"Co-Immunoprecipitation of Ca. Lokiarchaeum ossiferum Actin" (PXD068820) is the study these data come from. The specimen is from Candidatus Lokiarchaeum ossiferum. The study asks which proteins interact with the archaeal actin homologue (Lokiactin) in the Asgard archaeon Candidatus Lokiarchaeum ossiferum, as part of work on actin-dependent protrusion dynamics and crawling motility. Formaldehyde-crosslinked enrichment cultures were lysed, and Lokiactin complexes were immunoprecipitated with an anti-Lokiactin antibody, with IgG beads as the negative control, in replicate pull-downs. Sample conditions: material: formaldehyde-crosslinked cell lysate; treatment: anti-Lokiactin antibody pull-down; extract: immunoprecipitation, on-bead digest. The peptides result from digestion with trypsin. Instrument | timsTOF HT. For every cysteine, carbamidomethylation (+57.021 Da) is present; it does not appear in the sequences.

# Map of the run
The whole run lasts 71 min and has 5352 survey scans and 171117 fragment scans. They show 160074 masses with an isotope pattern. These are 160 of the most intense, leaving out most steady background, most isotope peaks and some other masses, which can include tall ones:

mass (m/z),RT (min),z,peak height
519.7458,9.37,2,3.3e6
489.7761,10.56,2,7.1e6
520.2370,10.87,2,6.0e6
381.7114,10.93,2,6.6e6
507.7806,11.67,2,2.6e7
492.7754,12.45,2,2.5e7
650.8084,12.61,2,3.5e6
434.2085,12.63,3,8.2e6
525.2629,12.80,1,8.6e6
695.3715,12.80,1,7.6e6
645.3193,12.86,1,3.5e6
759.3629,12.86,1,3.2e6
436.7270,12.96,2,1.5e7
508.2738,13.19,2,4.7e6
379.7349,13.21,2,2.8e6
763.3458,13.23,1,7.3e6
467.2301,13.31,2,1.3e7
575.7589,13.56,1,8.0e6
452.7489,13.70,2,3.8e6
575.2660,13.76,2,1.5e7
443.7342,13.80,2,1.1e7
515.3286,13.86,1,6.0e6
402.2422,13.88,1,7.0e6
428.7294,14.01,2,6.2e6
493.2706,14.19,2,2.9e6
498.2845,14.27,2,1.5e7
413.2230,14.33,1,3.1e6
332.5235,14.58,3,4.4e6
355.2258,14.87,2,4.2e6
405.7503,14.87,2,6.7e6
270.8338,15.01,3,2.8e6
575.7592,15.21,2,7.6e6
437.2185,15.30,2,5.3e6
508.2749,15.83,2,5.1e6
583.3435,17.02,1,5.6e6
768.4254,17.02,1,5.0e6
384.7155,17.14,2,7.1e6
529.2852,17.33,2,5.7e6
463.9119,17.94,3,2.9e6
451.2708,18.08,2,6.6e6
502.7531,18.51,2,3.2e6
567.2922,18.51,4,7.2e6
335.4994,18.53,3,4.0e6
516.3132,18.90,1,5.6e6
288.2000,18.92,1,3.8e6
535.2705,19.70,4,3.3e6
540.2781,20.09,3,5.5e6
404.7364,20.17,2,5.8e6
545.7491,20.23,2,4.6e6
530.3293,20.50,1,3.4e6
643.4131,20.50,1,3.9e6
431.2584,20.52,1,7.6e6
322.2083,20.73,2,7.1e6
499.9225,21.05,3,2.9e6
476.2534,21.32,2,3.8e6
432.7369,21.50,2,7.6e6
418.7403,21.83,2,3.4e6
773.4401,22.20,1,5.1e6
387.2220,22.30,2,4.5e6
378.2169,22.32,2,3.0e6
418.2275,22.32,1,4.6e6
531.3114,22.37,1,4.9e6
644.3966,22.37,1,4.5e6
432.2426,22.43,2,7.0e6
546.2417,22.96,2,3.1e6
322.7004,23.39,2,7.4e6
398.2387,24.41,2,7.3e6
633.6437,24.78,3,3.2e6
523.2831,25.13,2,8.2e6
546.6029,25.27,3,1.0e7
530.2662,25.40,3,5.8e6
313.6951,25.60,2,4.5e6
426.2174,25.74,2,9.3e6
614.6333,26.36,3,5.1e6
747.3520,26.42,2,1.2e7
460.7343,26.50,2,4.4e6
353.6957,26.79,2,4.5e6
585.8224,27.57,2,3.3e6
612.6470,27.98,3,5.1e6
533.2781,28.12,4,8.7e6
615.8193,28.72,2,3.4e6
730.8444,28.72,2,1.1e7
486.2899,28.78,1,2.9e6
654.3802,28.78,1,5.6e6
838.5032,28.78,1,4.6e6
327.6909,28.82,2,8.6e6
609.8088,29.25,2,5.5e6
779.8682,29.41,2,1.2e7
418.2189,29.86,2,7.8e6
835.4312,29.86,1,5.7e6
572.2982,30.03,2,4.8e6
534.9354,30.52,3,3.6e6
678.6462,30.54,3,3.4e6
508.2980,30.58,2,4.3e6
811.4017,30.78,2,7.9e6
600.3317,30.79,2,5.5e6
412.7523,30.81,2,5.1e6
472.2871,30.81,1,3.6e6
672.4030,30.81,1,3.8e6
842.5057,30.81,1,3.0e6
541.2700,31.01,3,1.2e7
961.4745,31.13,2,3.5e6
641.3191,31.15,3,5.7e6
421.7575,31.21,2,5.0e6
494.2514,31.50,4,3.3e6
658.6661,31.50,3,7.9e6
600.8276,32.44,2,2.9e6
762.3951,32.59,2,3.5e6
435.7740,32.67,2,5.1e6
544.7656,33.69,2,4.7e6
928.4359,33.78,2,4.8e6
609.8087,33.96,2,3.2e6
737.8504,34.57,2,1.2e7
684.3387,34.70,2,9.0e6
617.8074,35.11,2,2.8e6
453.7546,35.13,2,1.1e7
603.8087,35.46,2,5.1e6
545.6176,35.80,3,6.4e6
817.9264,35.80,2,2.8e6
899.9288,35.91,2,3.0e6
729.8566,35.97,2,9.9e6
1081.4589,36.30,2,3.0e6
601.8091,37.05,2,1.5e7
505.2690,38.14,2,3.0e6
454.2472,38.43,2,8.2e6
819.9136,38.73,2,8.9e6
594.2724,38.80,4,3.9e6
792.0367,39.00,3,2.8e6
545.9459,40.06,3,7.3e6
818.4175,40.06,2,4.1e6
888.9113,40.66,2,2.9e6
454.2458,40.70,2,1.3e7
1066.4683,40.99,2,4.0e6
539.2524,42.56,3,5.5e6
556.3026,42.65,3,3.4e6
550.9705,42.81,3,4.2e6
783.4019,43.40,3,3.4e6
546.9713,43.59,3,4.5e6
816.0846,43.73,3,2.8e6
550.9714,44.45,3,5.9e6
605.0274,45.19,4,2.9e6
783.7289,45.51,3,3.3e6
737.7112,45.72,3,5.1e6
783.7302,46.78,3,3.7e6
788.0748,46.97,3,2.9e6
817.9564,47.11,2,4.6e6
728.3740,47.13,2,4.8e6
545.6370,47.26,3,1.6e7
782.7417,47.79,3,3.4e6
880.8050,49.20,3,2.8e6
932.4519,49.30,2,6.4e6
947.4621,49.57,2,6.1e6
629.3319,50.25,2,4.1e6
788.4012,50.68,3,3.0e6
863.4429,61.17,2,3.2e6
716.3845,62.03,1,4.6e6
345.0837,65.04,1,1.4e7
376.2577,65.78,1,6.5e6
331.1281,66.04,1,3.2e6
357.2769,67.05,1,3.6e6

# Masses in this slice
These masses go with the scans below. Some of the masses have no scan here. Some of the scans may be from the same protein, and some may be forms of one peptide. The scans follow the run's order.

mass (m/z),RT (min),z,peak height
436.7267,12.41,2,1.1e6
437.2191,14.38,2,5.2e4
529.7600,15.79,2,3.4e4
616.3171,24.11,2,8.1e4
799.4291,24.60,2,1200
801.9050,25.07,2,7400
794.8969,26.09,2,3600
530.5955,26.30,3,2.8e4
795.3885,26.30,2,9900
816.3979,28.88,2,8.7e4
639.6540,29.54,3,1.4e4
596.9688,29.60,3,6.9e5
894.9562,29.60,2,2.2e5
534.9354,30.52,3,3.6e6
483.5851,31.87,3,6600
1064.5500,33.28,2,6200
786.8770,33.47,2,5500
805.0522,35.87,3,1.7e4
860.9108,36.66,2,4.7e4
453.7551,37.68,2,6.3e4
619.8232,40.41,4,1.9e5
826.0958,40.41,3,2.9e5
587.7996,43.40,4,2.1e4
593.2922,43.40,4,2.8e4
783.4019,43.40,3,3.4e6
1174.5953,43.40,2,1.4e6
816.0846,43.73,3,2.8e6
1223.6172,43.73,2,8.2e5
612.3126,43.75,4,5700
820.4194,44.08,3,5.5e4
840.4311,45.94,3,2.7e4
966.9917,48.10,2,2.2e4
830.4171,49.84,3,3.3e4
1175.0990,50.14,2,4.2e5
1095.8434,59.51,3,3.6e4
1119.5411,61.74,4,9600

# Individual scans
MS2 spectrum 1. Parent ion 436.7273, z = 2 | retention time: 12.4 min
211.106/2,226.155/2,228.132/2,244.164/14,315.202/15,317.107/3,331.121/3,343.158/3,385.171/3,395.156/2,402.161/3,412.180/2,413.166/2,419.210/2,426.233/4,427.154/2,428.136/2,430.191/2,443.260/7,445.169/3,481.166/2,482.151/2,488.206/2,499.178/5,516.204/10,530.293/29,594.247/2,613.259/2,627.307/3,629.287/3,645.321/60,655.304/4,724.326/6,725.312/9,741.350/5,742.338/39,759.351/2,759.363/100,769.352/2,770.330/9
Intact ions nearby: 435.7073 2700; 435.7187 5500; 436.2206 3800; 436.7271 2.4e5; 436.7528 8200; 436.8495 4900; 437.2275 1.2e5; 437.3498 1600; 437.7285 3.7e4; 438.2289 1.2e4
Ion assignments: {"y2 +PK": 244.164, "y3 +A": 315.202, "y4 +Q": 443.260, "y5 +S": 530.293, "y6 +D": 645.321, "y7 +N": 759.363, "b2 +LN": 228.132, "b3 +D": 343.158, "b4 +S": 430.191, "b6 +QA": 629.287, "y2-H2O": 226.155, "y4-NH3": 426.233, "y6-H2O": 627.307, "y7-H2O": 741.350, "y7-NH3": 742.338, "b2-NH3": 211.106, "b4-H2O": 412.180, "b4-NH3": 413.166, "int NDS": 317.107, "int DSQ": 331.121, "int DSQA": 402.161, "int NDSQ": 445.169}
Peptide call: LNDSQAPK
Reliability: very strong
Other candidates: none in contention
Source protein: Immunoglobulin G-binding protein A (spa, P38507, Staphylococcus aureus), a common contaminant

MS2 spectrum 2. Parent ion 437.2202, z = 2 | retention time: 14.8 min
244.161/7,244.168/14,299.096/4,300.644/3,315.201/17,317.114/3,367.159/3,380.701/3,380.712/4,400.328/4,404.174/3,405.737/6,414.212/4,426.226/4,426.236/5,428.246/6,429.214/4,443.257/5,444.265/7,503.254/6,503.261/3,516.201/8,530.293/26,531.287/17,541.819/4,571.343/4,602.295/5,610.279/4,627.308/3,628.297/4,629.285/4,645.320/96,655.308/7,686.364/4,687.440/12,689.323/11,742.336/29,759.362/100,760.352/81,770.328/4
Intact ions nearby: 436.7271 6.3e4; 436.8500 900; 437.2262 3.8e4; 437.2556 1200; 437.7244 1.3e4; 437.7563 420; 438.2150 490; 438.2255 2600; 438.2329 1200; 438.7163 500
Relative to scan 1, this peptide measures about 0.99 Da heavier. The peaks in common include scan 1's y2, y3, y4, y5 and y6. Shifted by that mass: that scan's y7 to 760.352.
Ion assignments: {"y2 +PK": 244.168, "y3 +A": 315.201, "y4 +Q": 443.257, "y5 +S": 530.293, "y6 +D": 645.320, "y7 +N[Deamidated]": 760.352, "y4-NH3": 426.236, "y6-H2O": 627.308, "y6-NH3": 628.297, "y7-H2O": 742.336}
Peptide call: LN[Deamidated]DSQAPK
Reliability: strong
Other candidates: LNDSQAPK at M+1, very weak
Either deamidation, or the instrument picked a heavier isotope.
Source protein: Immunoglobulin G-binding protein A (spa, P38507, Staphylococcus aureus), a common contaminant

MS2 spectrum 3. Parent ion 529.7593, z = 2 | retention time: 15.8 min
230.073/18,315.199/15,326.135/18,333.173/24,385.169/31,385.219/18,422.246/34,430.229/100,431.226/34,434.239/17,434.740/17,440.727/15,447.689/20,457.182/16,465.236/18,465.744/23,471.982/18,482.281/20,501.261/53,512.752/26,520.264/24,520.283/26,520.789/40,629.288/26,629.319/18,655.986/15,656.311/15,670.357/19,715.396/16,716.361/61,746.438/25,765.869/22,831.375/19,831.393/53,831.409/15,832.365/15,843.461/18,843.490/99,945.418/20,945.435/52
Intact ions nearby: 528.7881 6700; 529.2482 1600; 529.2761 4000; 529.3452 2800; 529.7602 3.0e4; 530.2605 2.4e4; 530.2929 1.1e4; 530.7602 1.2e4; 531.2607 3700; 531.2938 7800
Against scan 1, this peptide measures about 186.06 Da heavier. Recurring here: that scan's b6. Shifted by that mass: scan 1's y2 to 430.229 (y4 here), y3 to 501.261 (y5 here), y4 to 629.319 (y6 here), y5 to 716.361 (y7 here), y6 to 831.393 (y8 here).
Ion assignments: {"y3 +KAD": 333.173, "y4 +P": 430.229, "y5 +A": 501.261, "y6 +Q": 629.319, "y7 +S": 716.361, "y8 +D": 831.393, "y9 +N": 945.435, "b6": 629.288, "b3-NH3": 326.135}
Peptide call: LNDSQAPKAD
Reliability: very strong
Other candidates: none in contention
Source protein: Immunoglobulin G-binding protein A (spa, P38507, Staphylococcus aureus), a common contaminant

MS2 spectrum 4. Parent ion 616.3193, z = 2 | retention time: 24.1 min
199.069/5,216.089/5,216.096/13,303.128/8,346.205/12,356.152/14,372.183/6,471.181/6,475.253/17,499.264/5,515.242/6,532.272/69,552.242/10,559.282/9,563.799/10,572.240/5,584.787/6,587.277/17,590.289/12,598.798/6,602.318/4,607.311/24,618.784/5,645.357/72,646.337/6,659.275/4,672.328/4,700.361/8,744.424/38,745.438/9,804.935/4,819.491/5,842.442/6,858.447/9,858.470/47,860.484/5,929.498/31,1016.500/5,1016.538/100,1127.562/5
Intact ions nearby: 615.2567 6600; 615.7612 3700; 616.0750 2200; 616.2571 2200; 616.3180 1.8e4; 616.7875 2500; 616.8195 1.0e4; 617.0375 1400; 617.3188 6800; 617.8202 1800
Ion assignments: {"y3 +AQK": 346.205, "y4 +E": 475.253, "y5 +G": 532.272, "y6 +L": 645.357, "y7 +V": 744.424, "y8 +N": 858.470, "y9 +A": 929.498, "y10 +S": 1016.538, "b2 +SQ": 216.096, "b3 +S": 303.128, "b6 +ANV": 587.277, "b7 +L": 700.361, "y5-NH3": 515.242, "y11-NH3": 1127.562, "y11-H2O++": 563.799, "b2-NH3": 199.069, "b4-H2O": 356.152, "b5-NH3": 471.181, "a6": 559.282, "precursor-H2O++": 607.311}
Peptide call: SQSANVLGEAQK
Reliability: very strong
Other candidates: none in contention
Source protein: Immunoglobulin G-binding protein A (spa, P38507, Staphylococcus aureus), a common contaminant

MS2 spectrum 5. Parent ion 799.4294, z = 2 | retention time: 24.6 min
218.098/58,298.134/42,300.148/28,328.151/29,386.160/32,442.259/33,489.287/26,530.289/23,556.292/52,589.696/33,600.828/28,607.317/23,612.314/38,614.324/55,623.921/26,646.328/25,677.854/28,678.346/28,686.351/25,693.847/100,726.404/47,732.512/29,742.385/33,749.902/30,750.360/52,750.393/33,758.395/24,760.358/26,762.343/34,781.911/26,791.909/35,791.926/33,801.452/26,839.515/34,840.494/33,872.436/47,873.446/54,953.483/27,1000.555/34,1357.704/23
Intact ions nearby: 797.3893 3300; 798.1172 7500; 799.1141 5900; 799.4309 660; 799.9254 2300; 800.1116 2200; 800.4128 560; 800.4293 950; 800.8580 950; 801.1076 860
Ion assignments: {"y5": 530.289, "y8 +LND": 872.436, "y9 +K": 1000.555, "y14++": 749.902, "b7": 726.404, "b8 +L": 839.515, "b13++": 677.854, "y10-NH3++": 556.292}
Peptide call: VLGEAQKLNDSQAPK
Reliability: weak
Other candidates: none in contention
Source protein: Immunoglobulin G-binding protein A (spa, P38507, Staphylococcus aureus), a common contaminant, if the peptide is right

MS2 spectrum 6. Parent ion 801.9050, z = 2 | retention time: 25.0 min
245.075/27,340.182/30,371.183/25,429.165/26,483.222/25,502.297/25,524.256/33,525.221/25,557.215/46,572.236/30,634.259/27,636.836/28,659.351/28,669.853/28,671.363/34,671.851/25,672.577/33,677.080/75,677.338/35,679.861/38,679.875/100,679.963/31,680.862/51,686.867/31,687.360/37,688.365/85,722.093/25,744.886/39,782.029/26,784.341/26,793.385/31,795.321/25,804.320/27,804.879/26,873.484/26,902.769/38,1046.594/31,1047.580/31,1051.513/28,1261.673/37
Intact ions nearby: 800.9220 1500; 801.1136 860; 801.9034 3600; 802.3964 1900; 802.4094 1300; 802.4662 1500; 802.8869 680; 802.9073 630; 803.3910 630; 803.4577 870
Ion assignments: no assignments
Peptide call: unassigned

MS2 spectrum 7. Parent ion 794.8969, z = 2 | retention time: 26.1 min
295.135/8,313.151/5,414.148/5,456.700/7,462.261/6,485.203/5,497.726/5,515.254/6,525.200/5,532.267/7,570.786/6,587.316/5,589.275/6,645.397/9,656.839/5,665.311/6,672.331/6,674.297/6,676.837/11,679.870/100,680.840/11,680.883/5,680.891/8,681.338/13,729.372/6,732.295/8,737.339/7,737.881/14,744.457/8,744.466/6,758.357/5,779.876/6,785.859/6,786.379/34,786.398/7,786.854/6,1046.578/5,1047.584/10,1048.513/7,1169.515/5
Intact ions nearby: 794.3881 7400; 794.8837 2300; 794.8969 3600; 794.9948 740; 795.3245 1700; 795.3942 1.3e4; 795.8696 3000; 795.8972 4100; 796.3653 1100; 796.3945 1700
Ion assignments: {"y6": 645.397, "y7 +V": 744.457, "y10 +STN": 1046.578, "y13++ +PSQ": 679.870, "b5-H2O": 525.200, "precursor-NH3++": 786.379, "int PSQ": 313.151}
Peptide call: DDPSQSTNVLGEAKK
Reliability: strong
Other candidates: none in contention
Source protein: Immunoglobulin G-binding protein A (spa, P38507, Staphylococcus aureus), a common contaminant

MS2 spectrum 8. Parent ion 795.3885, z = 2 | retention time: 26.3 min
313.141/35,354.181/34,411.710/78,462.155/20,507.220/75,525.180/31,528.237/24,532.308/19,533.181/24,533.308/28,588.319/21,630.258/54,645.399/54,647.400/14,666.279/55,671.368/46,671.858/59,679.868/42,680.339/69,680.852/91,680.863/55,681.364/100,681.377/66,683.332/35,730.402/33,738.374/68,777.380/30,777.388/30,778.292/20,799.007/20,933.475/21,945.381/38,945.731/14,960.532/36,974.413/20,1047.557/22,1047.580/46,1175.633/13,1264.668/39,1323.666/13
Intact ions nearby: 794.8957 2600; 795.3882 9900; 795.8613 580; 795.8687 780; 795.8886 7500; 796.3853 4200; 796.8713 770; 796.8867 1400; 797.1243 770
Ion assignments: {"y5": 532.308, "y6 +L": 645.399, "y9 +TN[Deamidated]V": 960.532, "y10 +S": 1047.557, "y11 +Q": 1175.633, "y11++": 588.319, "b9": 945.381, "y13-NH3++": 671.858}
Peptide call: DDPSQSTN[Deamidated]VLGEAKK
Reliability: moderate
Other candidates: none in contention
Source protein: Immunoglobulin G-binding protein A (spa, P38507, Staphylococcus aureus), a common contaminant, if the peptide is right

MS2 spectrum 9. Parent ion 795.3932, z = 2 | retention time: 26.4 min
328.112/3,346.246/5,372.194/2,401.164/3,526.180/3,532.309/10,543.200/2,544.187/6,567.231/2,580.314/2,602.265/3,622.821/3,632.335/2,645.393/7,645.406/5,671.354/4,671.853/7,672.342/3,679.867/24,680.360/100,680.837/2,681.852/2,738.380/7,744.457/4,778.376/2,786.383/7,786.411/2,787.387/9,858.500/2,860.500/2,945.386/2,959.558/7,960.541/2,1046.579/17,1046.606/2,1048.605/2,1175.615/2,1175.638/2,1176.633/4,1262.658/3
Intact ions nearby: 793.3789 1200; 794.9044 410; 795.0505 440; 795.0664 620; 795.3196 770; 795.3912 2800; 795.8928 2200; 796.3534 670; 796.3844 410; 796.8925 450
Relative to scan 7, the neutral mass is about 0.99 Da heavier. The peaks in common include that scan's y6, y7 and y10. Moved by the same mass, divided by the ion's charge: scan 7's y13++ to 680.360.
Ion assignments: {"y3 +AKK": 346.246, "y5 +GE": 532.309, "y6 +L": 645.393, "y7 +V": 744.457, "y8 +N": 858.500, "y9 +T": 959.558, "y10 +S": 1046.579, "y11 +Q[Deamidated]": 1175.638, "y12 +S": 1262.658, "y13++ +P": 680.360, "b3 +DDP": 328.112, "b5 +SQ[Deamidated]": 544.187, "b9": 945.386, "y12-H2O++": 622.821, "y13-H2O++": 671.354, "y13-NH3++": 671.853, "b5-H2O": 526.180, "precursor-H2O++": 786.383, "int PSQ[Deamidated]S": 401.164}
Peptide call: DDPSQ[Deamidated]STNVLGEAKK
Reliability: very strong
Other candidates: none in contention
Source protein: Immunoglobulin G-binding protein A (spa, P38507, Staphylococcus aureus), a common contaminant

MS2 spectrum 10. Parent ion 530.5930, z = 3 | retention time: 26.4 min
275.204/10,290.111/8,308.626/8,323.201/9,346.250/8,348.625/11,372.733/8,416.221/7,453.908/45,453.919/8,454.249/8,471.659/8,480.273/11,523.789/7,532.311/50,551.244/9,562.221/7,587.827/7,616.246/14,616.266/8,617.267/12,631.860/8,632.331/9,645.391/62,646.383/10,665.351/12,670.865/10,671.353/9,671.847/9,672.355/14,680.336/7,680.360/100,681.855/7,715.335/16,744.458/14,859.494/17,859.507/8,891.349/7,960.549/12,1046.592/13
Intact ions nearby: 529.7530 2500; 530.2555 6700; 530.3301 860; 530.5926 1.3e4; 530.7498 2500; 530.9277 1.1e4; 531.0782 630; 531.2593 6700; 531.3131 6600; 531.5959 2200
The same neutral mass as scan 9, in a different charge state and at about the same time. A modification may sit on another residue here, which would move the fragments between the two sites. Shared peaks include scan 9's y3, y5, y6, y7 and y13++.
Ion assignments: {"y2 +KK": 275.204, "y3 +A": 346.250, "y5 +GE": 532.311, "y6 +L": 645.391, "y6++": 323.201, "y7 +V": 744.458, "y7++": 372.733, "y8 +N[Deamidated]": 859.494, "y9 +T": 960.549, "y13++": 680.360, "y13+++": 453.908, "y13-H2O++": 671.353, "y13-NH3++": 671.847, "y13-NH3++ 13C": 672.355}
Peptide call: DDPSQSTN[Deamidated]VLGEAKK
Reliability: weak
Other candidates: DDPSQ[Deamidated]STNVLGEAKK, very weak
Positional isomers that this scan does not fully resolve.
Source protein: Immunoglobulin G-binding protein A (spa, P38507, Staphylococcus aureus), a common contaminant

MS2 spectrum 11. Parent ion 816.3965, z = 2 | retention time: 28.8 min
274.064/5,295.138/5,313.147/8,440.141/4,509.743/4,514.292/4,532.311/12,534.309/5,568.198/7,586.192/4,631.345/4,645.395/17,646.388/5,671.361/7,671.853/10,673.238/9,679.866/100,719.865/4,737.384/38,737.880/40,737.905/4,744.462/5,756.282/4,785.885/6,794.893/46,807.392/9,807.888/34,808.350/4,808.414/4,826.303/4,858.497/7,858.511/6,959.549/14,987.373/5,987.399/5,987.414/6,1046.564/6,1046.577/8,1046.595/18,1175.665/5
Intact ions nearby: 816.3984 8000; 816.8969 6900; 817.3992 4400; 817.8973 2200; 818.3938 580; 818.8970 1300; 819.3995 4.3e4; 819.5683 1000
Compared with scan 7, this peptide measures about 43.00 Da heavier. Recurring here: scan 7's y6, y7, y10 and y13++.
Ion assignments: {"y5": 532.311, "y6 +L": 645.395, "y7 +V": 744.462, "y8 +N": 858.511, "y9 +T": 959.549, "y10 +S": 1046.577, "y12++ +SQ": 631.345, "y13++ +P": 679.866, "y14++ +D": 737.384, "b2 +[Carbamyl]-DD": 274.064, "b6": 673.238, "b9 +TNV": 987.399, "y5-H2O": 514.292, "y13-NH3++": 671.361, "b4-H2O": 440.141, "b5-H2O": 568.198, "b7-H2O": 756.282, "precursor-H2O++": 807.392, "precursor-NH3++": 807.888, "y14++ 13C": 737.880}
Peptide call: [Carbamyl]-DDPSQSTNVLGEAKK
Reliability: strong
Other candidates: none in contention
Source protein: Immunoglobulin G-binding protein A (spa, P38507, Staphylococcus aureus), a common contaminant

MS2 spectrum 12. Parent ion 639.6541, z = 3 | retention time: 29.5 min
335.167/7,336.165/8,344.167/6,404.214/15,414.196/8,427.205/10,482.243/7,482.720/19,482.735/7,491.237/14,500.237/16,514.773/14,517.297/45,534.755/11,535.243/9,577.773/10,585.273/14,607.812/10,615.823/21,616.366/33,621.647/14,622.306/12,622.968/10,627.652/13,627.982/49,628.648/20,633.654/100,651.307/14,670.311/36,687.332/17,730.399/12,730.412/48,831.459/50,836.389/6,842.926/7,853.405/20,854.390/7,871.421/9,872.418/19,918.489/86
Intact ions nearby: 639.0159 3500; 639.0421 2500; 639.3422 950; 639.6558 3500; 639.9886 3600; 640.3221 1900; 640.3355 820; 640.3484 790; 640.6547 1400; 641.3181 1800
Ion assignments: {"y4": 404.214, "y5 +L": 517.297, "y6 +V": 616.366, "y7 +N": 730.412, "y8 +T": 831.459, "y9 +S": 918.489, "y12++ +PSQ": 615.823, "b6": 687.332, "b6++": 344.167, "b8 +PS": 871.421, "b9++ +Q": 500.237, "b12++ +STN": 651.307, "y10-H2O++": 514.773, "y16-NH3++": 842.926, "b6-NH3": 670.311, "b6-H2O++": 335.167, "b8-H2O": 853.405, "b8-NH3": 854.390, "b8-H2O++": 427.205, "b9-H2O++": 491.237, "b10-H2O++": 534.755, "b10-NH3++": 535.243, "b11-H2O++": 585.273, "precursor-H2O+++": 633.654}
Peptide call: QSLKDDPSQSTNVLGEAK
Reliability: strong
Other candidates: none in contention
Source protein: Immunoglobulin G-binding protein A (spa, P38507, Staphylococcus aureus), a common contaminant

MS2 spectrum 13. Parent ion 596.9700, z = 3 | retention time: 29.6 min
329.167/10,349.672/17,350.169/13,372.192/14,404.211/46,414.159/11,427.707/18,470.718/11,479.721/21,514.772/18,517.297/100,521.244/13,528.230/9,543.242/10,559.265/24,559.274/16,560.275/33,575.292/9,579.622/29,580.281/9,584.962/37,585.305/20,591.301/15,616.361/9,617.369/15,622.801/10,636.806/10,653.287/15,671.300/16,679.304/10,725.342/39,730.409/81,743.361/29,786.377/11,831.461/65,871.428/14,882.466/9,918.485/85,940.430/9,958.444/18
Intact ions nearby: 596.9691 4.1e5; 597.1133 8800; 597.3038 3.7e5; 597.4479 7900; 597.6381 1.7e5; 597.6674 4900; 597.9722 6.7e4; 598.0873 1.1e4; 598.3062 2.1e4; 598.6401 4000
Compared with scan 12, this peptide measures about 128.05 Da lighter. Shared peaks include scan 12's y4, y5, y6, y7, y8 and y9. Shifted by that mass: that scan's b6 to 559.274 (b5 here), b8 to 743.361 (b7 here).
Ion assignments: {"y4": 404.211, "y5 +L": 517.297, "y6 +V": 616.361, "y7 +N": 730.409, "y8 +T": 831.461, "y9 +S": 918.485, "b5": 559.274, "b7 +PS": 743.361, "b8 +Q": 871.428, "b9 +S": 958.444, "b9++": 479.721, "b12++ +TNV": 636.806, "b15++ +LGE": 786.377, "y10-H2O++": 514.772, "b7-H2O": 725.342, "b8-NH3++": 427.707, "b9-H2O": 940.430, "b9-H2O++": 470.718, "b10-H2O++": 521.244, "precursor-NH3+++": 591.301}
Peptide call: SLKDDPSQSTNVLGEAK
Reliability: very strong
Other candidates: none in contention
Source protein: Immunoglobulin G-binding protein A (spa, P38507, Staphylococcus aureus), a common contaminant

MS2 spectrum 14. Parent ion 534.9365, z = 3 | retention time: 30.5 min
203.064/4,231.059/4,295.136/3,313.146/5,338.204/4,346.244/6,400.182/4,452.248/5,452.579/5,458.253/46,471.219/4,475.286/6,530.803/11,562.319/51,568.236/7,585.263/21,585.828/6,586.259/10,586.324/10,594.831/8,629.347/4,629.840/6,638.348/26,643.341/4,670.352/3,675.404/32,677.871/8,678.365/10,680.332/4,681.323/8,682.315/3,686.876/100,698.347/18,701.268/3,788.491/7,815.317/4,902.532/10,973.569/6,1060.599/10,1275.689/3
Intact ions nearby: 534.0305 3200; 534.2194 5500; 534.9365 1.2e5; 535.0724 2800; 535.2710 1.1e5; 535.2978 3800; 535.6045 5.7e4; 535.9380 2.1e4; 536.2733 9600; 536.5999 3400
Ion assignments: no assignments
Peptide call: unidentified

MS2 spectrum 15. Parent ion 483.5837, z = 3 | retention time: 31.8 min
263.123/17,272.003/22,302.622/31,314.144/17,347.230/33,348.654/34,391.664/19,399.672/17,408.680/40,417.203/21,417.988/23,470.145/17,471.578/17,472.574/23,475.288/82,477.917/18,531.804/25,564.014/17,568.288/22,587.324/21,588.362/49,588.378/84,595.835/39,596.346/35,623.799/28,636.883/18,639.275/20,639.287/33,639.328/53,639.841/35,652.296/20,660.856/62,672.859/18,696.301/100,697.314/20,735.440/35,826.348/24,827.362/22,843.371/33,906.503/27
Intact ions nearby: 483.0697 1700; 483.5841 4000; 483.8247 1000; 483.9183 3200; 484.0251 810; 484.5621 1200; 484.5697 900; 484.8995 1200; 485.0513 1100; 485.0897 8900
Ion assignments: {"y3 +SLK": 347.230, "y4 +Q": 475.288, "y5 +I": 588.378, "y6 +F": 735.440, "y8 +NG": 906.503, "y9++ +R": 531.804, "y10++ +Q": 595.835, "y10-NH3++": 587.324, "b4-H2O++": 263.123, "b5-H2O": 639.287, "b6-H2O": 696.301, "b6-H2O++": 348.654, "b7-H2O": 843.371, "precursor-NH3+++": 477.917}
Peptide call: EEQRNGFIQSLK
Reliability: very strong
Other candidates: none in contention
Source protein: Immunoglobulin G-binding protein A (spa, P38507, Staphylococcus aureus), a common contaminant

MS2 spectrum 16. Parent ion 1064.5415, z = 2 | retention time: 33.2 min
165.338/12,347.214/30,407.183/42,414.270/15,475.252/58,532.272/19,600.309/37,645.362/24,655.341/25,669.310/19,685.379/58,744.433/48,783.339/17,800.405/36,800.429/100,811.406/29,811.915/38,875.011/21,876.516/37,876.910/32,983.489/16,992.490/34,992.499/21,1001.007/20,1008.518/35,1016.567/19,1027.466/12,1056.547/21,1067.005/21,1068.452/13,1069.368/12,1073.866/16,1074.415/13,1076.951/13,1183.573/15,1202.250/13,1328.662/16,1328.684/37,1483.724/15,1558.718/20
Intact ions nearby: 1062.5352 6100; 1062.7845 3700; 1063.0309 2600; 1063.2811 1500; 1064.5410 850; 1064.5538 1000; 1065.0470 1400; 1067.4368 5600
Against scan 4, this peptide measures about 896.44 Da heavier. Recurring here: that scan's y4, y5, y6 and y7. Shifted by that mass: scan 4's b6 to 1483.724 (b14 here).
Ion assignments: {"y4": 475.252, "y5 +G": 532.272, "y6 +L": 645.362, "y7 +V": 744.433, "y13": 1328.684, "y15 +DD": 1558.718, "b6": 685.379, "b7 +D": 800.405, "b11++": 600.309, "b14 +ANV": 1483.724}
Peptide call: IQSLKDDPSQSANVLGEAQK
Reliability: strong
Other candidates: none in contention
Source protein: Immunoglobulin G-binding protein A (spa, P38507, Staphylococcus aureus), a common contaminant

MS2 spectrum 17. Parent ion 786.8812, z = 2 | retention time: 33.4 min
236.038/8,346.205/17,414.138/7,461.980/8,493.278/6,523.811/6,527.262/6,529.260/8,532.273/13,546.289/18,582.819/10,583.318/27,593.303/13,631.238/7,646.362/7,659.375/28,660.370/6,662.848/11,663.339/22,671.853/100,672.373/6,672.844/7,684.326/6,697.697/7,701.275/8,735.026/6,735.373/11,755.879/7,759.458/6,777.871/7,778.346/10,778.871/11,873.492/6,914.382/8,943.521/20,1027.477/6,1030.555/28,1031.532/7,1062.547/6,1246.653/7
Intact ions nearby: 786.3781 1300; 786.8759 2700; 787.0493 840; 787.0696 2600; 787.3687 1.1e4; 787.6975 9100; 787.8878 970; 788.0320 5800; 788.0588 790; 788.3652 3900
Ion assignments: {"y3 +AQK": 346.205, "y5 +GE[Methyl]": 546.289, "y6 +L": 659.375, "y9 +ANV": 943.521, "y10 +S": 1030.555, "y13++ +PSQ": 671.853, "b7": 701.275, "b9 +NV": 914.382, "b10 +L": 1027.477, "y5-NH3": 529.260, "y13-H2O++": 662.848, "y13-NH3++": 663.339, "precursor-H2O++": 777.871}
Peptide call: DDPSQSANVLGE[Methyl]AQK
Reliability: strong
Other candidates: none in contention
Source protein: Immunoglobulin G-binding protein A (spa, P38507, Staphylococcus aureus), a common contaminant

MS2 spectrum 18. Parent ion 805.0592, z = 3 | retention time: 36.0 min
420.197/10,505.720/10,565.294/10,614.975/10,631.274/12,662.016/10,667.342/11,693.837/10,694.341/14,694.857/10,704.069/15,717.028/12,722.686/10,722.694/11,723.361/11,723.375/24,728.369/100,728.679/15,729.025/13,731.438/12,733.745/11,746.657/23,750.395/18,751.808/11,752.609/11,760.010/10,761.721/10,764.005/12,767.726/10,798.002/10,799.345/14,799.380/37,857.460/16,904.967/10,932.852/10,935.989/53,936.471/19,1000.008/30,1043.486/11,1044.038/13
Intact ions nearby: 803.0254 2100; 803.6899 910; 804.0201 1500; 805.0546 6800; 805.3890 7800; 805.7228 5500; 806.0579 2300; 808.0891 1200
Ion assignments: {"y10++": 565.294, "y13++ +GEA": 693.837, "y14++ +L": 750.395, "y18++": 935.989, "y19++ +Q": 1000.008, "y21+++ +PS": 728.369, "precursor-NH3+++": 799.380, "y13++ 13C": 694.341}
Peptide call: DDPSQSANVLGEAQKLN[Deamidated]DSQAPK
Reliability: very weak
Other candidates: DDPSQSANVLGEAQ[Deamidated]KLNDSQAPK, very weak; DDPSQSANVLGEAQKLNDSQ[Deamidated]APK, very weak
Positional isomers that this scan does not fully resolve.
Source protein: Immunoglobulin G-binding protein A (spa, P38507, Staphylococcus aureus), a common contaminant, if the peptide is right

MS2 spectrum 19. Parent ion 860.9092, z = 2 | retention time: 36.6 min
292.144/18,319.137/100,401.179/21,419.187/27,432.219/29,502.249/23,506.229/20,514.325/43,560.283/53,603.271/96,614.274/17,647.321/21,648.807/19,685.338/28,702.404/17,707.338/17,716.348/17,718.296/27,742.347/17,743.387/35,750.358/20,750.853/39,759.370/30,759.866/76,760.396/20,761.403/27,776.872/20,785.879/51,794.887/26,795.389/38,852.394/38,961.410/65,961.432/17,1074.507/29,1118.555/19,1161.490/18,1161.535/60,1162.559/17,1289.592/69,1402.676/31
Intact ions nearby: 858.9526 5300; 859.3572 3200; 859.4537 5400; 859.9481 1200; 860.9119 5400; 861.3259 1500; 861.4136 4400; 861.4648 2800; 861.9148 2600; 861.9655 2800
Ion assignments: {"y4": 419.187, "y5 +S": 506.229, "y6 +P": 603.271, "y7 +D": 718.296, "y9 +KD": 961.432, "y10 +L": 1074.507, "y11 +S": 1161.535, "y12 +Q": 1289.592, "y13 +I": 1402.676, "b3 +NGF": 319.137, "b4 +I": 432.219, "b5 +Q": 560.283, "b6 +S": 647.321, "b7 +L": 760.396, "b10 +KDD": 1118.555, "b14++": 759.370, "b15++ +A": 794.887, "y4-H2O": 401.179, "y15-NH3++": 795.389, "b13-NH3++": 707.338, "b14-H2O++": 750.358, "b14-NH3++": 750.853, "b15-H2O++": 785.879, "precursor-NH3++": 852.394}
Peptide call: NGFIQSLKDDPSQSAN
Reliability: very strong
Other candidates: none in contention
Source protein: Immunoglobulin G-binding protein A (spa, P38507, Staphylococcus aureus), a common contaminant

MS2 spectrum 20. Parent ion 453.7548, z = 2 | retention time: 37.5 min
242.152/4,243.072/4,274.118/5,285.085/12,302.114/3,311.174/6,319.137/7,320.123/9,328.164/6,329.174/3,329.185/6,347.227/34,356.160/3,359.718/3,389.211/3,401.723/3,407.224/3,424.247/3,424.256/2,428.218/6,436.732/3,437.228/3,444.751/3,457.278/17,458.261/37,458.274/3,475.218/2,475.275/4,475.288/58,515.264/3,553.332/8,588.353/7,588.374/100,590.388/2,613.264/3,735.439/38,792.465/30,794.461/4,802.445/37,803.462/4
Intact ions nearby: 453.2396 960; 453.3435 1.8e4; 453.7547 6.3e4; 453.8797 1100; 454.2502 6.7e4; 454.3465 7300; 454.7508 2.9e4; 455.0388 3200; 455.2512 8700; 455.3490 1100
Compared with scan 15, the neutral mass is about 542.23 Da lighter. The peaks in common include that scan's y3, y4, y5 and y6.
Ion assignments: {"y3 +SLK": 347.227, "y4 +Q": 475.288, "y5 +I": 588.374, "y6 +F": 735.439, "y7 +G": 792.465, "b3 +NGF": 319.137, "y4-H2O": 457.278, "y4-NH3": 458.261, "b3-NH3": 302.114, "precursor-H2O++": 444.751, "int IQ": 242.152}
Peptide call: NGFIQSLK
Reliability: very strong
Other candidates: none in contention
Source protein: Immunoglobulin G-binding protein A (spa, P38507, Staphylococcus aureus), a common contaminant

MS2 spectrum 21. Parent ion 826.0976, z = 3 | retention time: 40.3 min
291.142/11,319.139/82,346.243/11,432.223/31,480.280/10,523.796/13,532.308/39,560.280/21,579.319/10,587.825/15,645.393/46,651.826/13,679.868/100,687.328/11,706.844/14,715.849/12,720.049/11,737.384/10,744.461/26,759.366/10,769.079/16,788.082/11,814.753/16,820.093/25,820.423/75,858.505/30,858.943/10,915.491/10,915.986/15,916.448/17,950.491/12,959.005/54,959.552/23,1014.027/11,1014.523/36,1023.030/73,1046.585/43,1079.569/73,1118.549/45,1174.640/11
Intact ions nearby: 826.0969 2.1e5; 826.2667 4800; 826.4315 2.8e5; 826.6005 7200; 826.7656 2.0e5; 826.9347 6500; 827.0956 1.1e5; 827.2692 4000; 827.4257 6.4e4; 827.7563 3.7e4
Against scan 7, the neutral mass is about 887.49 Da heavier. Recurring here: that scan's y6, y7, y10 and y13++.
Ion assignments: {"y3 +AKK": 346.243, "y5 +GE": 532.308, "y6 +L": 645.393, "y7 +V": 744.461, "y8 +N": 858.505, "y9 +T": 959.552, "y9++": 480.280, "y10 +S": 1046.585, "y10++": 523.796, "y11 +Q": 1174.640, "y11++": 587.825, "y13++ +PS": 679.868, "y14++ +D": 737.384, "y16++ +KD": 858.943, "y17++ +L": 915.491, "y18++ +S": 959.005, "y19++ +Q": 1023.030, "y20++ +I": 1079.569, "y20+++": 720.049, "y22+++ +GF": 788.082, "b3 +NGF": 319.139, "b4 +I": 432.223, "b5 +Q": 560.280, "b10": 1118.549, "b12++ +PS": 651.826, "b13++ +Q": 715.849, "b14++ +S": 759.366, "b17++ +TNV": 916.448, "y18-NH3++": 950.491, "y19-H2O++": 1014.027, "y19-NH3++": 1014.523, "b13-H2O++": 706.844, "a3": 291.142, "precursor-H2O+++": 820.093, "precursor-NH3+++": 820.423, "y17++ 13C": 915.986}
Peptide call: NGFIQSLKDDPSQSTNVLGEAKK
Reliability: very strong
Other candidates: none in contention
Source protein: Immunoglobulin G-binding protein A (spa, P38507, Staphylococcus aureus), a common contaminant

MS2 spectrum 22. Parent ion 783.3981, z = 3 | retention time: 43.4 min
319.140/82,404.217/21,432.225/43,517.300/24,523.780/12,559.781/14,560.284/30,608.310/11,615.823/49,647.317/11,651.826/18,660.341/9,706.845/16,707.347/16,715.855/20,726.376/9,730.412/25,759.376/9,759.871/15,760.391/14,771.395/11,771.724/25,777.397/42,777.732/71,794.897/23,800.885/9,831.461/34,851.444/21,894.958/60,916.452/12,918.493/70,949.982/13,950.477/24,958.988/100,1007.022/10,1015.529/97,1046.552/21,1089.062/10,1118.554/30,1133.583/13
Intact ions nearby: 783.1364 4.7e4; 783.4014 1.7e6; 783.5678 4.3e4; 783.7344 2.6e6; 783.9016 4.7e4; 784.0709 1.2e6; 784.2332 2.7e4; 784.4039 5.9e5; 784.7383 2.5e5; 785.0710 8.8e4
Against scan 21, the neutral mass is about 128.10 Da lighter. The peaks in common include scan 21's b3, b4, b5, b10, b12++, b13++, b14++ and b17++. Shifted by that mass: that scan's y5 to 404.217 (y4 here), y6 to 517.300 (y5 here), y8 to 730.412 (y7 here), y9 to 831.461 (y8 here), y10 to 918.493 (y9 here).
Ion assignments: {"y4": 404.217, "y5 +L": 517.300, "y7 +NV": 730.412, "y8 +T": 831.461, "y9 +S": 918.493, "y10 +Q": 1046.552, "y10++": 523.780, "y11 +S": 1133.583, "y12++ +P": 615.823, "y15++ +KDD": 794.897, "y16++ +L": 851.444, "y17++ +S": 894.958, "y18++ +Q": 958.988, "y19++ +I": 1015.529, "y20++ +F": 1089.062, "y20+++": 726.376, "b3 +NGF": 319.140, "b4 +I": 432.225, "b5 +Q": 560.284, "b6 +S": 647.317, "b10": 1118.554, "b10++": 559.781, "b11++ +P": 608.310, "b12++ +S": 651.826, "b13++ +Q": 715.855, "b14++ +S": 759.376, "b17++ +TNV": 916.452, "y18-H2O++": 949.982, "y18-NH3++": 950.477, "y19-NH3++": 1007.022, "b13-H2O++": 706.845, "b13-NH3++": 707.347, "b15-H2O++": 800.885, "precursor-H2O+++": 777.397, "precursor-NH3+++": 777.732}
Peptide call: NGFIQSLKDDPSQSTNVLGEAK
Reliability: very strong
Other candidates: none in contention
Source protein: Immunoglobulin G-binding protein A (spa, P38507, Staphylococcus aureus), a common contaminant

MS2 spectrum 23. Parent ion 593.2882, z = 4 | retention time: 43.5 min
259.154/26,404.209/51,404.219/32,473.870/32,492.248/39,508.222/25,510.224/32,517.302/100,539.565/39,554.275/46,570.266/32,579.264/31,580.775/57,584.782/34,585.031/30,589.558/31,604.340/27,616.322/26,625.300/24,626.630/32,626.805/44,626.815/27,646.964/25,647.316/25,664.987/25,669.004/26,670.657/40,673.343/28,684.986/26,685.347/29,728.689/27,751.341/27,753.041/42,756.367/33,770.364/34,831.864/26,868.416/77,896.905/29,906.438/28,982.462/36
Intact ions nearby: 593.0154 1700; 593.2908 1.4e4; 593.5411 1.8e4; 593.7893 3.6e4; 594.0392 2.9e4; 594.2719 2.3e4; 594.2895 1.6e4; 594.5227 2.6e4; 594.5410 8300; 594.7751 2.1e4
Ion assignments: {"y4": 404.219, "y5 +L": 517.302, "y5++": 259.154, "y13++": 673.343, "b6": 647.316, "b14++": 770.364}
Peptide call: NGFIQSLKDDPSQSTNVLGEAK and a sodium ion in place of a proton (+21.982 Da), position not fixed by the fragments
Reliability: weak
Other candidates: none in contention
Source protein: Immunoglobulin G-binding protein A (spa, P38507, Staphylococcus aureus), a common contaminant, if the peptide is right

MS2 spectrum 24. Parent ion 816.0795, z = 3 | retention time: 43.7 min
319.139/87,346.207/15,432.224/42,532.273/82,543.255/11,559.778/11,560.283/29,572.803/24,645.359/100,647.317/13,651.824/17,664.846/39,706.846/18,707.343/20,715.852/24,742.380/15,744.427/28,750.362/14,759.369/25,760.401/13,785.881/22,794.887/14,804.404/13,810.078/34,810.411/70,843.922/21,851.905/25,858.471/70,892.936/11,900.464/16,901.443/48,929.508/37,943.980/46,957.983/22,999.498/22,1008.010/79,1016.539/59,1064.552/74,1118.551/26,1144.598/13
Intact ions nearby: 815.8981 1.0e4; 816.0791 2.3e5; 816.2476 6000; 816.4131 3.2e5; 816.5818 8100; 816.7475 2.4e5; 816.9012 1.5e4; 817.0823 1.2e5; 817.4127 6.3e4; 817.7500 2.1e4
Against scan 16, the neutral mass is about 318.15 Da heavier. The peaks in common include scan 16's y5, y6 and y7. Moved by the same mass, divided by the ion's charge: that scan's b7 to 1118.551 (b10 here), b11++ to 759.369 (b14++ here).
Ion assignments: {"y3 +AQK": 346.207, "y5 +GE": 532.273, "y6 +L": 645.359, "y7 +V": 744.427, "y8 +N": 858.471, "y9 +A": 929.508, "y10 +S": 1016.539, "y11 +Q": 1144.598, "y11++": 572.803, "y13++ +PS": 664.846, "y16++ +KDD": 843.922, "y17++ +L": 900.464, "y18++ +S": 943.980, "y19++ +Q": 1008.010, "y20++ +I": 1064.552, "b3 +NGF": 319.139, "b4 +I": 432.224, "b5 +Q": 560.283, "b6 +S": 647.317, "b7 +L": 760.401, "b10 +KDD": 1118.551, "b10++": 559.778, "b12++ +PS": 651.824, "b13++ +Q": 715.852, "b14++ +S": 759.369, "b15++ +A": 794.887, "b16++ +N": 851.905, "b17++ +V": 901.443, "b18++ +L": 957.983, "b5-NH3": 543.255, "b13-H2O++": 706.846, "b13-NH3++": 707.343, "b14-H2O++": 750.362, "b15-H2O++": 785.881, "b17-NH3++": 892.936, "precursor-H2O+++": 810.078, "precursor-NH3+++": 810.411}
Peptide call: NGFIQSLKDDPSQSANVLGEAQK
Reliability: very strong
Other candidates: none in contention
Source protein: Immunoglobulin G-binding protein A (spa, P38507, Staphylococcus aureus), a common contaminant

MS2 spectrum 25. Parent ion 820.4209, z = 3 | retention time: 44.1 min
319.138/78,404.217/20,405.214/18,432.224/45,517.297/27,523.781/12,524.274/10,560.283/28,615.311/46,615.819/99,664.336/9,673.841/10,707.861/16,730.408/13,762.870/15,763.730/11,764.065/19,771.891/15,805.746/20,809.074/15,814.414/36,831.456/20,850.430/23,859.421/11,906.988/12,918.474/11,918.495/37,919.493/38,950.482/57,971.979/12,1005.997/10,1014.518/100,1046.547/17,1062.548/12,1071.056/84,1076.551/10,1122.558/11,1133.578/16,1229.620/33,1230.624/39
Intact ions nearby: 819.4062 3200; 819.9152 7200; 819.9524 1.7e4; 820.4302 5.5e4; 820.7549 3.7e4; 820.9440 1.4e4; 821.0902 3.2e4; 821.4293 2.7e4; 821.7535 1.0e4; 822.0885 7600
Ion assignments: {"y16++": 850.430, "y18++ +SL": 950.482, "y19++ +Q": 1014.518, "y20++ +I": 1071.056, "b3 +NGF": 319.138, "b4 +I": 432.224, "b5 +Q": 560.283, "y19-NH3++": 1005.997, "y20-NH3++": 1062.548, "precursor-H2O+++": 814.414}
Peptide call: NGFIQSLKDDPSQSTN[Ammonia-loss]VLGEAKK
Reliability: very weak
Other candidates: NGFIQSLKDDPSQ[Ammonia-loss]STNVLGEAKK, very weak
Positional isomers that this scan does not fully resolve.
Source protein: Immunoglobulin G-binding protein A (spa, P38507, Staphylococcus aureus), a common contaminant, if the peptide is right

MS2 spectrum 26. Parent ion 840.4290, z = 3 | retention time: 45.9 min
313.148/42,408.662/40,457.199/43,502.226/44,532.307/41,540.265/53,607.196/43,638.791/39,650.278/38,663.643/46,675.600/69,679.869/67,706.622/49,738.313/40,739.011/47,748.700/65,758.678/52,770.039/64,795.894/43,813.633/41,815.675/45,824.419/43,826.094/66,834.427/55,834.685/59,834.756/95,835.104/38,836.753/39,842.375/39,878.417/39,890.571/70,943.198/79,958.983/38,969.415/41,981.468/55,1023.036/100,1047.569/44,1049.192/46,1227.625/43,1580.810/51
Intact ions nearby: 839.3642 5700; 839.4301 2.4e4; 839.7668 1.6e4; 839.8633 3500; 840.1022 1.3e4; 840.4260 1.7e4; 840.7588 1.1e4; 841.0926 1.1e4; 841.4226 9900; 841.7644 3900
Ion assignments: no assignments
Peptide call: no peptide assigned

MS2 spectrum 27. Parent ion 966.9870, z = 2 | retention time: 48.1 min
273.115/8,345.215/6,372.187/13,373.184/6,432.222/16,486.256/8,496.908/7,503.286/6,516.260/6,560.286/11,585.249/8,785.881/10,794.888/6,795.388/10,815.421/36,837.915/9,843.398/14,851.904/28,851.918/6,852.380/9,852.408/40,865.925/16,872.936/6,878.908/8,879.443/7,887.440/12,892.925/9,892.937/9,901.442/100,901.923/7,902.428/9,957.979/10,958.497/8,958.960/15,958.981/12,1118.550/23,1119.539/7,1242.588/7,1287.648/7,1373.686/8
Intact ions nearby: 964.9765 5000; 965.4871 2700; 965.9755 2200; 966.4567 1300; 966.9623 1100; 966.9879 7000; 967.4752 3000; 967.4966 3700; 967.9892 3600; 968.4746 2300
Compared with scan 19, the neutral mass is about 212.16 Da heavier. The peaks in common include scan 19's b4, b5, b10 and b15++. Shifted by that mass: that scan's y6 to 815.421 (y8 here), y11 to 1373.686 (y13 here).
Ion assignments: {"y3 +NVL": 345.215, "y5 +SA": 503.286, "y8 +PSQ": 815.421, "y13": 1373.686, "b4": 432.222, "b5 +Q": 560.286, "b10": 1118.550, "b15++": 794.888, "b16++ +N": 851.904, "b17++ +V": 901.442, "y5-NH3": 486.256, "y16-NH3++": 872.936, "b15-H2O++": 785.881, "b16-NH3++": 843.398, "b17-NH3++": 892.925, "precursor-H2O++": 957.979, "int SANV": 372.187, "b15++ 13C": 795.388, "b16++ 13C": 852.408}
Peptide call: NGFIQSLKDDPSQSANVL
Reliability: strong
Other candidates: none in contention
Source protein: Immunoglobulin G-binding protein A (spa, P38507, Staphylococcus aureus), a common contaminant

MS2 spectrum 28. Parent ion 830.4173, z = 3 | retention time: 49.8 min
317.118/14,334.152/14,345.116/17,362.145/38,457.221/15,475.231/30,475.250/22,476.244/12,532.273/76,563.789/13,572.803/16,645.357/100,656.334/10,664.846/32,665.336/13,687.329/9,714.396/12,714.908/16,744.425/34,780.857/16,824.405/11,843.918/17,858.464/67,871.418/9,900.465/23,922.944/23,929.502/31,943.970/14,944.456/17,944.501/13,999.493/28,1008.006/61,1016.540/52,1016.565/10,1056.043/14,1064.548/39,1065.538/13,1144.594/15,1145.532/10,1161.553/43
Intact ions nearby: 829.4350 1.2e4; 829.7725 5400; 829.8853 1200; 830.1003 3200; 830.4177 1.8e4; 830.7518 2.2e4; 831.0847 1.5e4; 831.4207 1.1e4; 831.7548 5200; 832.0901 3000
Relative to scan 24, this peptide measures about 43.01 Da heavier. Recurring here: that scan's y10, y11, y11++, y13++, y16++, y17++, y18++ and y20++. Moved by the same mass, divided by the ion's charge: scan 24's b3 to 362.145, b4 to 475.231, b10 to 1161.553, b14++ to 780.857, b17++ to 922.944.
Ion assignments: {"y4": 475.250, "y5 +G": 532.273, "y6 +L": 645.357, "y7 +V": 744.425, "y8 +N": 858.464, "y9 +A": 929.502, "y10 +S": 1016.540, "y11 +Q": 1144.594, "y11++": 572.803, "y13++ +PS": 664.846, "y16++ +KDD": 843.918, "y17++ +L": 900.465, "y18++ +S": 943.970, "y20++ +IQ": 1064.548, "b3 +[Carbamyl]-NGF": 362.145, "b4 +I": 475.231, "b10": 1161.553, "b14++": 780.857, "b17++ +ANV": 922.944, "b19++ +LG": 1008.006, "y11-H2O++": 563.789, "y13-NH3++": 656.334, "y20-NH3++": 1056.043, "b3-NH3": 345.116, "b4-H2O": 457.221, "a3": 334.152, "precursor-H2O+++": 824.405}
Peptide call: [Carbamyl]-NGFIQSLKDDPSQSANVLGEAQK
Reliability: weak
Other candidates: none in contention
Source protein: Immunoglobulin G-binding protein A (spa, P38507, Staphylococcus aureus), a common contaminant, if the peptide is right

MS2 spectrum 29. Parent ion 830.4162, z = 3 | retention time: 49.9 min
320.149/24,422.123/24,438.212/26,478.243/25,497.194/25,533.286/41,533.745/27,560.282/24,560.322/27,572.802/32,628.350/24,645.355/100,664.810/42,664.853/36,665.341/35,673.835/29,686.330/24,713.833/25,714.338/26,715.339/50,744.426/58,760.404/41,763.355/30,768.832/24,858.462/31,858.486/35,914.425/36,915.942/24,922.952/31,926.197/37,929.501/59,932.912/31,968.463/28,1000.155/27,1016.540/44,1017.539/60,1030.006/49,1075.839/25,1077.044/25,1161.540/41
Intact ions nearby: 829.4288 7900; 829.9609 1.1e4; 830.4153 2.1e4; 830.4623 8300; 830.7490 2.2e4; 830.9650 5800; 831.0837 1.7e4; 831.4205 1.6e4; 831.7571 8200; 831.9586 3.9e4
Ion assignments: {"y6": 645.355, "y7 +V": 744.426, "y8 +N": 858.462, "y9 +A": 929.501, "y10 +S": 1016.540, "y11++ +Q": 572.802, "y13++ +PS": 664.853, "b5": 560.282, "b7 +SL": 760.404, "b10 +K[Carbamyl]DD": 1161.540, "b17++": 922.952, "y14-NH3++": 713.833, "y20-H2O++": 1077.044, "b12-NH3++": 664.810, "b17-NH3++": 914.425, "y14-NH3++ 13C": 714.338}
Peptide call: NGFIQSLK[Carbamyl]DDPSQSANVLGEAQK
Reliability: weak
Other candidates: none in contention
Source protein: Immunoglobulin G-binding protein A (spa, P38507, Staphylococcus aureus), a common contaminant, if the peptide is right

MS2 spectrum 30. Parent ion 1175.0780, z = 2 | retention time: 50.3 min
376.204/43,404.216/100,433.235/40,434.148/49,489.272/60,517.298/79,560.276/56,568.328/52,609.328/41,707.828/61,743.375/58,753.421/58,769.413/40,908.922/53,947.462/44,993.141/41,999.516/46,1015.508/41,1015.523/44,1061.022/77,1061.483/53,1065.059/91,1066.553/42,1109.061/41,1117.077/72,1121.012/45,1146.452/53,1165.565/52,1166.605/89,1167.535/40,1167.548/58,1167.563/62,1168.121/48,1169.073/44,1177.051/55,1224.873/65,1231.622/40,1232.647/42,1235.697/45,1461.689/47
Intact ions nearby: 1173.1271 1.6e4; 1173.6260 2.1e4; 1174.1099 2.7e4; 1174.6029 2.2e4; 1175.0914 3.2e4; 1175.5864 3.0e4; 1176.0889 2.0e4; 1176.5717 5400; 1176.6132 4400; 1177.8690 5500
Ion assignments: {"y4": 404.216, "y5 +L": 517.298, "y12": 1231.622, "y14 +DD": 1461.689, "b5": 560.276, "y21-H2O++": 1109.061, "b7-NH3": 743.375}
Peptide call: NGFIQSLKDDPSQSTN[Deamidated]VLGEAK
Reliability: very weak
Other candidates: NGFIQSLKDDPSQ[Deamidated]STNVLGEAK, very weak
Positional isomers that this scan does not fully resolve.
Source protein: Immunoglobulin G-binding protein A (spa, P38507, Staphylococcus aureus), a common contaminant, if the peptide is right

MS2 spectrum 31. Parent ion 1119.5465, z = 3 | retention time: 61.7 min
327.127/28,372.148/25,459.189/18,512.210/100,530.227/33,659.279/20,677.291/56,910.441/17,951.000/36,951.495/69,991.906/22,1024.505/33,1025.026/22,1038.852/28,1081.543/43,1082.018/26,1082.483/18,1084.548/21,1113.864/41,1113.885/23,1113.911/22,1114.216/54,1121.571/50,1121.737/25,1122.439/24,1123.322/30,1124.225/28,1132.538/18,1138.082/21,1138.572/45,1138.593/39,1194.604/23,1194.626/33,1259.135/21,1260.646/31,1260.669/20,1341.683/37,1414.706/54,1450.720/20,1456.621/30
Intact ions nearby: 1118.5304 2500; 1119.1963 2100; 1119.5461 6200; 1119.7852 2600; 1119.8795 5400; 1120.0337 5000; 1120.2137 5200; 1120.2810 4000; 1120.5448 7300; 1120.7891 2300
Ion assignments: {"y16++": 951.000, "y17++ +M[Oxidation]": 1024.505, "y18++ +N": 1081.543, "y19++ +L": 1138.082, "y20++ +I": 1194.626, "y21++ +E": 1259.135, "b3 +DQQ": 372.148, "b4 +S": 459.189, "b5 +A": 530.227, "b6 +F": 677.291, "b9 +YEI": 1082.483, "b12 +LNM[Oxidation]": 1456.621, "b5-H2O": 512.210, "b6-H2O": 659.279, "precursor-NH3+++": 1113.864, "y16++ 13C": 951.495, "y19++ 13C": 1138.593}
Peptide call: DQQSAFYEILNM[Oxidation]PNLNEEQR[Methyl]NGFIQSLK
Reliability: very weak
Other candidates: DQQSAFYEILNM[Oxidation]PNLNE[Methyl]EQRNGFIQSLK, very weak; DQQSAFYEILNM[Oxidation]PNLNEE[Methyl]QRNGFIQSLK, very weak
Positional isomers that this scan does not fully resolve.
Source protein: Immunoglobulin G-binding protein A (spa, P38507, Staphylococcus aureus), a common contaminant, if the peptide is right

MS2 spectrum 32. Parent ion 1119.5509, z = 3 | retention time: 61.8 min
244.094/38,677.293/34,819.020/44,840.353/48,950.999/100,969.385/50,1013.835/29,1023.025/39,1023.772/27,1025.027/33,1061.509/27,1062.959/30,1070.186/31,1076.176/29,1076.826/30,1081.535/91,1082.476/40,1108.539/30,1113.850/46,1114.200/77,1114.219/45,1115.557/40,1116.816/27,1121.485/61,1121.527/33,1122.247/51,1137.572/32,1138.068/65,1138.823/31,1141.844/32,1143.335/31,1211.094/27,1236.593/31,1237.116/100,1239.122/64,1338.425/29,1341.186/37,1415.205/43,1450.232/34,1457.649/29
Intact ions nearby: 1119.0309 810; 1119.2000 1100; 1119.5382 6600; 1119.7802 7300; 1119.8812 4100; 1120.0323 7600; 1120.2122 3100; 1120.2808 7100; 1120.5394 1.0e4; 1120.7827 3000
Ion assignments: {"y16++": 950.999, "y18++ +NM[Oxidation]": 1081.535, "y19++ +L": 1138.068, "b2 +DQ": 244.094, "b6": 677.293, "b7 +Y": 840.353, "b8 +E": 969.385, "b9 +I": 1082.476, "precursor-NH3+++": 1113.850}
Peptide call: DQQSAFYEILNM[Oxidation]PNLNEEQR[Methyl]NGFIQSLK
Reliability: very weak
Other candidates: DQQSAFYEILNM[Oxidation]PNLNE[Methyl]EQRNGFIQSLK, very weak; DQQSAFYEILNM[Oxidation]PNLNEE[Methyl]QRNGFIQSLK, very weak
Positional isomers that this scan does not fully resolve.
Source protein: Immunoglobulin G-binding protein A (spa, P38507, Staphylococcus aureus), a common contaminant, if the peptide is right

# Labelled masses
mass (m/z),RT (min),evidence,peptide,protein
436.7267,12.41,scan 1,LNDSQAPK,"spa of Staphylococcus aureus, a contaminant"
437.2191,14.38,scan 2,LN[Deamidated]DSQAPK,"spa of Staphylococcus aureus, a contaminant"
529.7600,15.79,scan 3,LNDSQAPKAD,"spa of Staphylococcus aureus, a contaminant"
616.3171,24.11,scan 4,SQSANVLGEAQK,"spa of Staphylococcus aureus, a contaminant"
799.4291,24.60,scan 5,VLGEAQKLNDSQAPK (uncertain),"spa of Staphylococcus aureus, a contaminant, if the peptide is right"
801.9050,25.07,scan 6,unknown,-
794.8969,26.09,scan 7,DDPSQSTNVLGEAKK,"spa of Staphylococcus aureus, a contaminant"
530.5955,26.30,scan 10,DDPSQSTN[Deamidated]VLGEAKK (site uncertain),"spa of Staphylococcus aureus, a contaminant"
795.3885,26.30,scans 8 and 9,DDPSQ[Deamidated]STNVLGEAKK,"spa of Staphylococcus aureus, a contaminant"
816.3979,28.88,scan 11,[Carbamyl]-DDPSQSTNVLGEAKK,"spa of Staphylococcus aureus, a contaminant"
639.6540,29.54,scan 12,QSLKDDPSQSTNVLGEAK,"spa of Staphylococcus aureus, a contaminant"
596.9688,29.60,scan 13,SLKDDPSQSTNVLGEAK,"spa of Staphylococcus aureus, a contaminant"
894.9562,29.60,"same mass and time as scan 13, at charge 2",SLKDDPSQSTNVLGEAK,"spa of Staphylococcus aureus, a contaminant"
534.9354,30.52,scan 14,unknown,-
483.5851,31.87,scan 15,EEQRNGFIQSLK,"spa of Staphylococcus aureus, a contaminant"
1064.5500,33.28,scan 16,IQSLKDDPSQSANVLGEAQK,"spa of Staphylococcus aureus, a contaminant"
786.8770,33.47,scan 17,DDPSQSANVLGE[Methyl]AQK,"spa of Staphylococcus aureus, a contaminant"
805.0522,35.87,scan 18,DDPSQSANVLGEAQKLN[Deamidated]DSQAPK (only a guess),"spa of Staphylococcus aureus, a contaminant, if the peptide is right"
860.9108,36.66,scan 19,NGFIQSLKDDPSQSAN,"spa of Staphylococcus aureus, a contaminant"
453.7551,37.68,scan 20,NGFIQSLK,"spa of Staphylococcus aureus, a contaminant"
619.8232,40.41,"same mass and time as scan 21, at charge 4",NGFIQSLKDDPSQSTNVLGEAKK,"spa of Staphylococcus aureus, a contaminant"
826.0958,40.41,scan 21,NGFIQSLKDDPSQSTNVLGEAKK,"spa of Staphylococcus aureus, a contaminant"
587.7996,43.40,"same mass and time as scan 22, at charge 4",NGFIQSLKDDPSQSTNVLGEAK,"spa of Staphylococcus aureus, a contaminant"
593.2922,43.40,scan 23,"NGFIQSLKDDPSQSTNVLGEAK and a sodium ion in place of a proton (+21.982 Da), position not fixed by the fragments (only a guess)","spa of Staphylococcus aureus, a contaminant, if the peptide is right"
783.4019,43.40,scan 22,NGFIQSLKDDPSQSTNVLGEAK,"spa of Staphylococcus aureus, a contaminant"
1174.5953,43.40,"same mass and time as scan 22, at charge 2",NGFIQSLKDDPSQSTNVLGEAK,"spa of Staphylococcus aureus, a contaminant"
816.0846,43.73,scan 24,NGFIQSLKDDPSQSANVLGEAQK,"spa of Staphylococcus aureus, a contaminant"
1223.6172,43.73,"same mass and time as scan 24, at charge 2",NGFIQSLKDDPSQSANVLGEAQK,"spa of Staphylococcus aureus, a contaminant"
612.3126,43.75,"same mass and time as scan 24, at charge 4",NGFIQSLKDDPSQSANVLGEAQK,"spa of Staphylococcus aureus, a contaminant"
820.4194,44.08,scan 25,NGFIQSLKDDPSQSTN[Ammonia-loss]VLGEAKK (only a guess),"spa of Staphylococcus aureus, a contaminant, if the peptide is right"
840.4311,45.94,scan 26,unknown,-
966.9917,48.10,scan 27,NGFIQSLKDDPSQSANVL,"spa of Staphylococcus aureus, a contaminant"
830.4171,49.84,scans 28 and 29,[Carbamyl]-NGFIQSLKDDPSQSANVLGEAQK (uncertain),"spa of Staphylococcus aureus, a contaminant, if the peptide is right"
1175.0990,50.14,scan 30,NGFIQSLKDDPSQSTN[Deamidated]VLGEAK (only a guess),"spa of Staphylococcus aureus, a contaminant, if the peptide is right"
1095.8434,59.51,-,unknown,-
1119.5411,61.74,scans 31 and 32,DQQSAFYEILNM[Oxidation]PNLNEEQR[Methyl]NGFIQSLK (only a guess),"spa of Staphylococcus aureus, a contaminant, if the peptide is right"

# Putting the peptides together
- Scans 1, 2, 3, 4, 7, 9, 10, 11, 12, 13, 15, 16, 17, 19, 20, 21, 22, 24 and 27: 15 peptides of Immunoglobulin G-binding protein A (spa, P38507, Staphylococcus aureus), a common contaminant. These scans cover residues 62-94 and 119-145 of its 508 residues. Scans 5, 8, 18, 23, 25, 28, 29, 30, 31 and 32 may belong here too.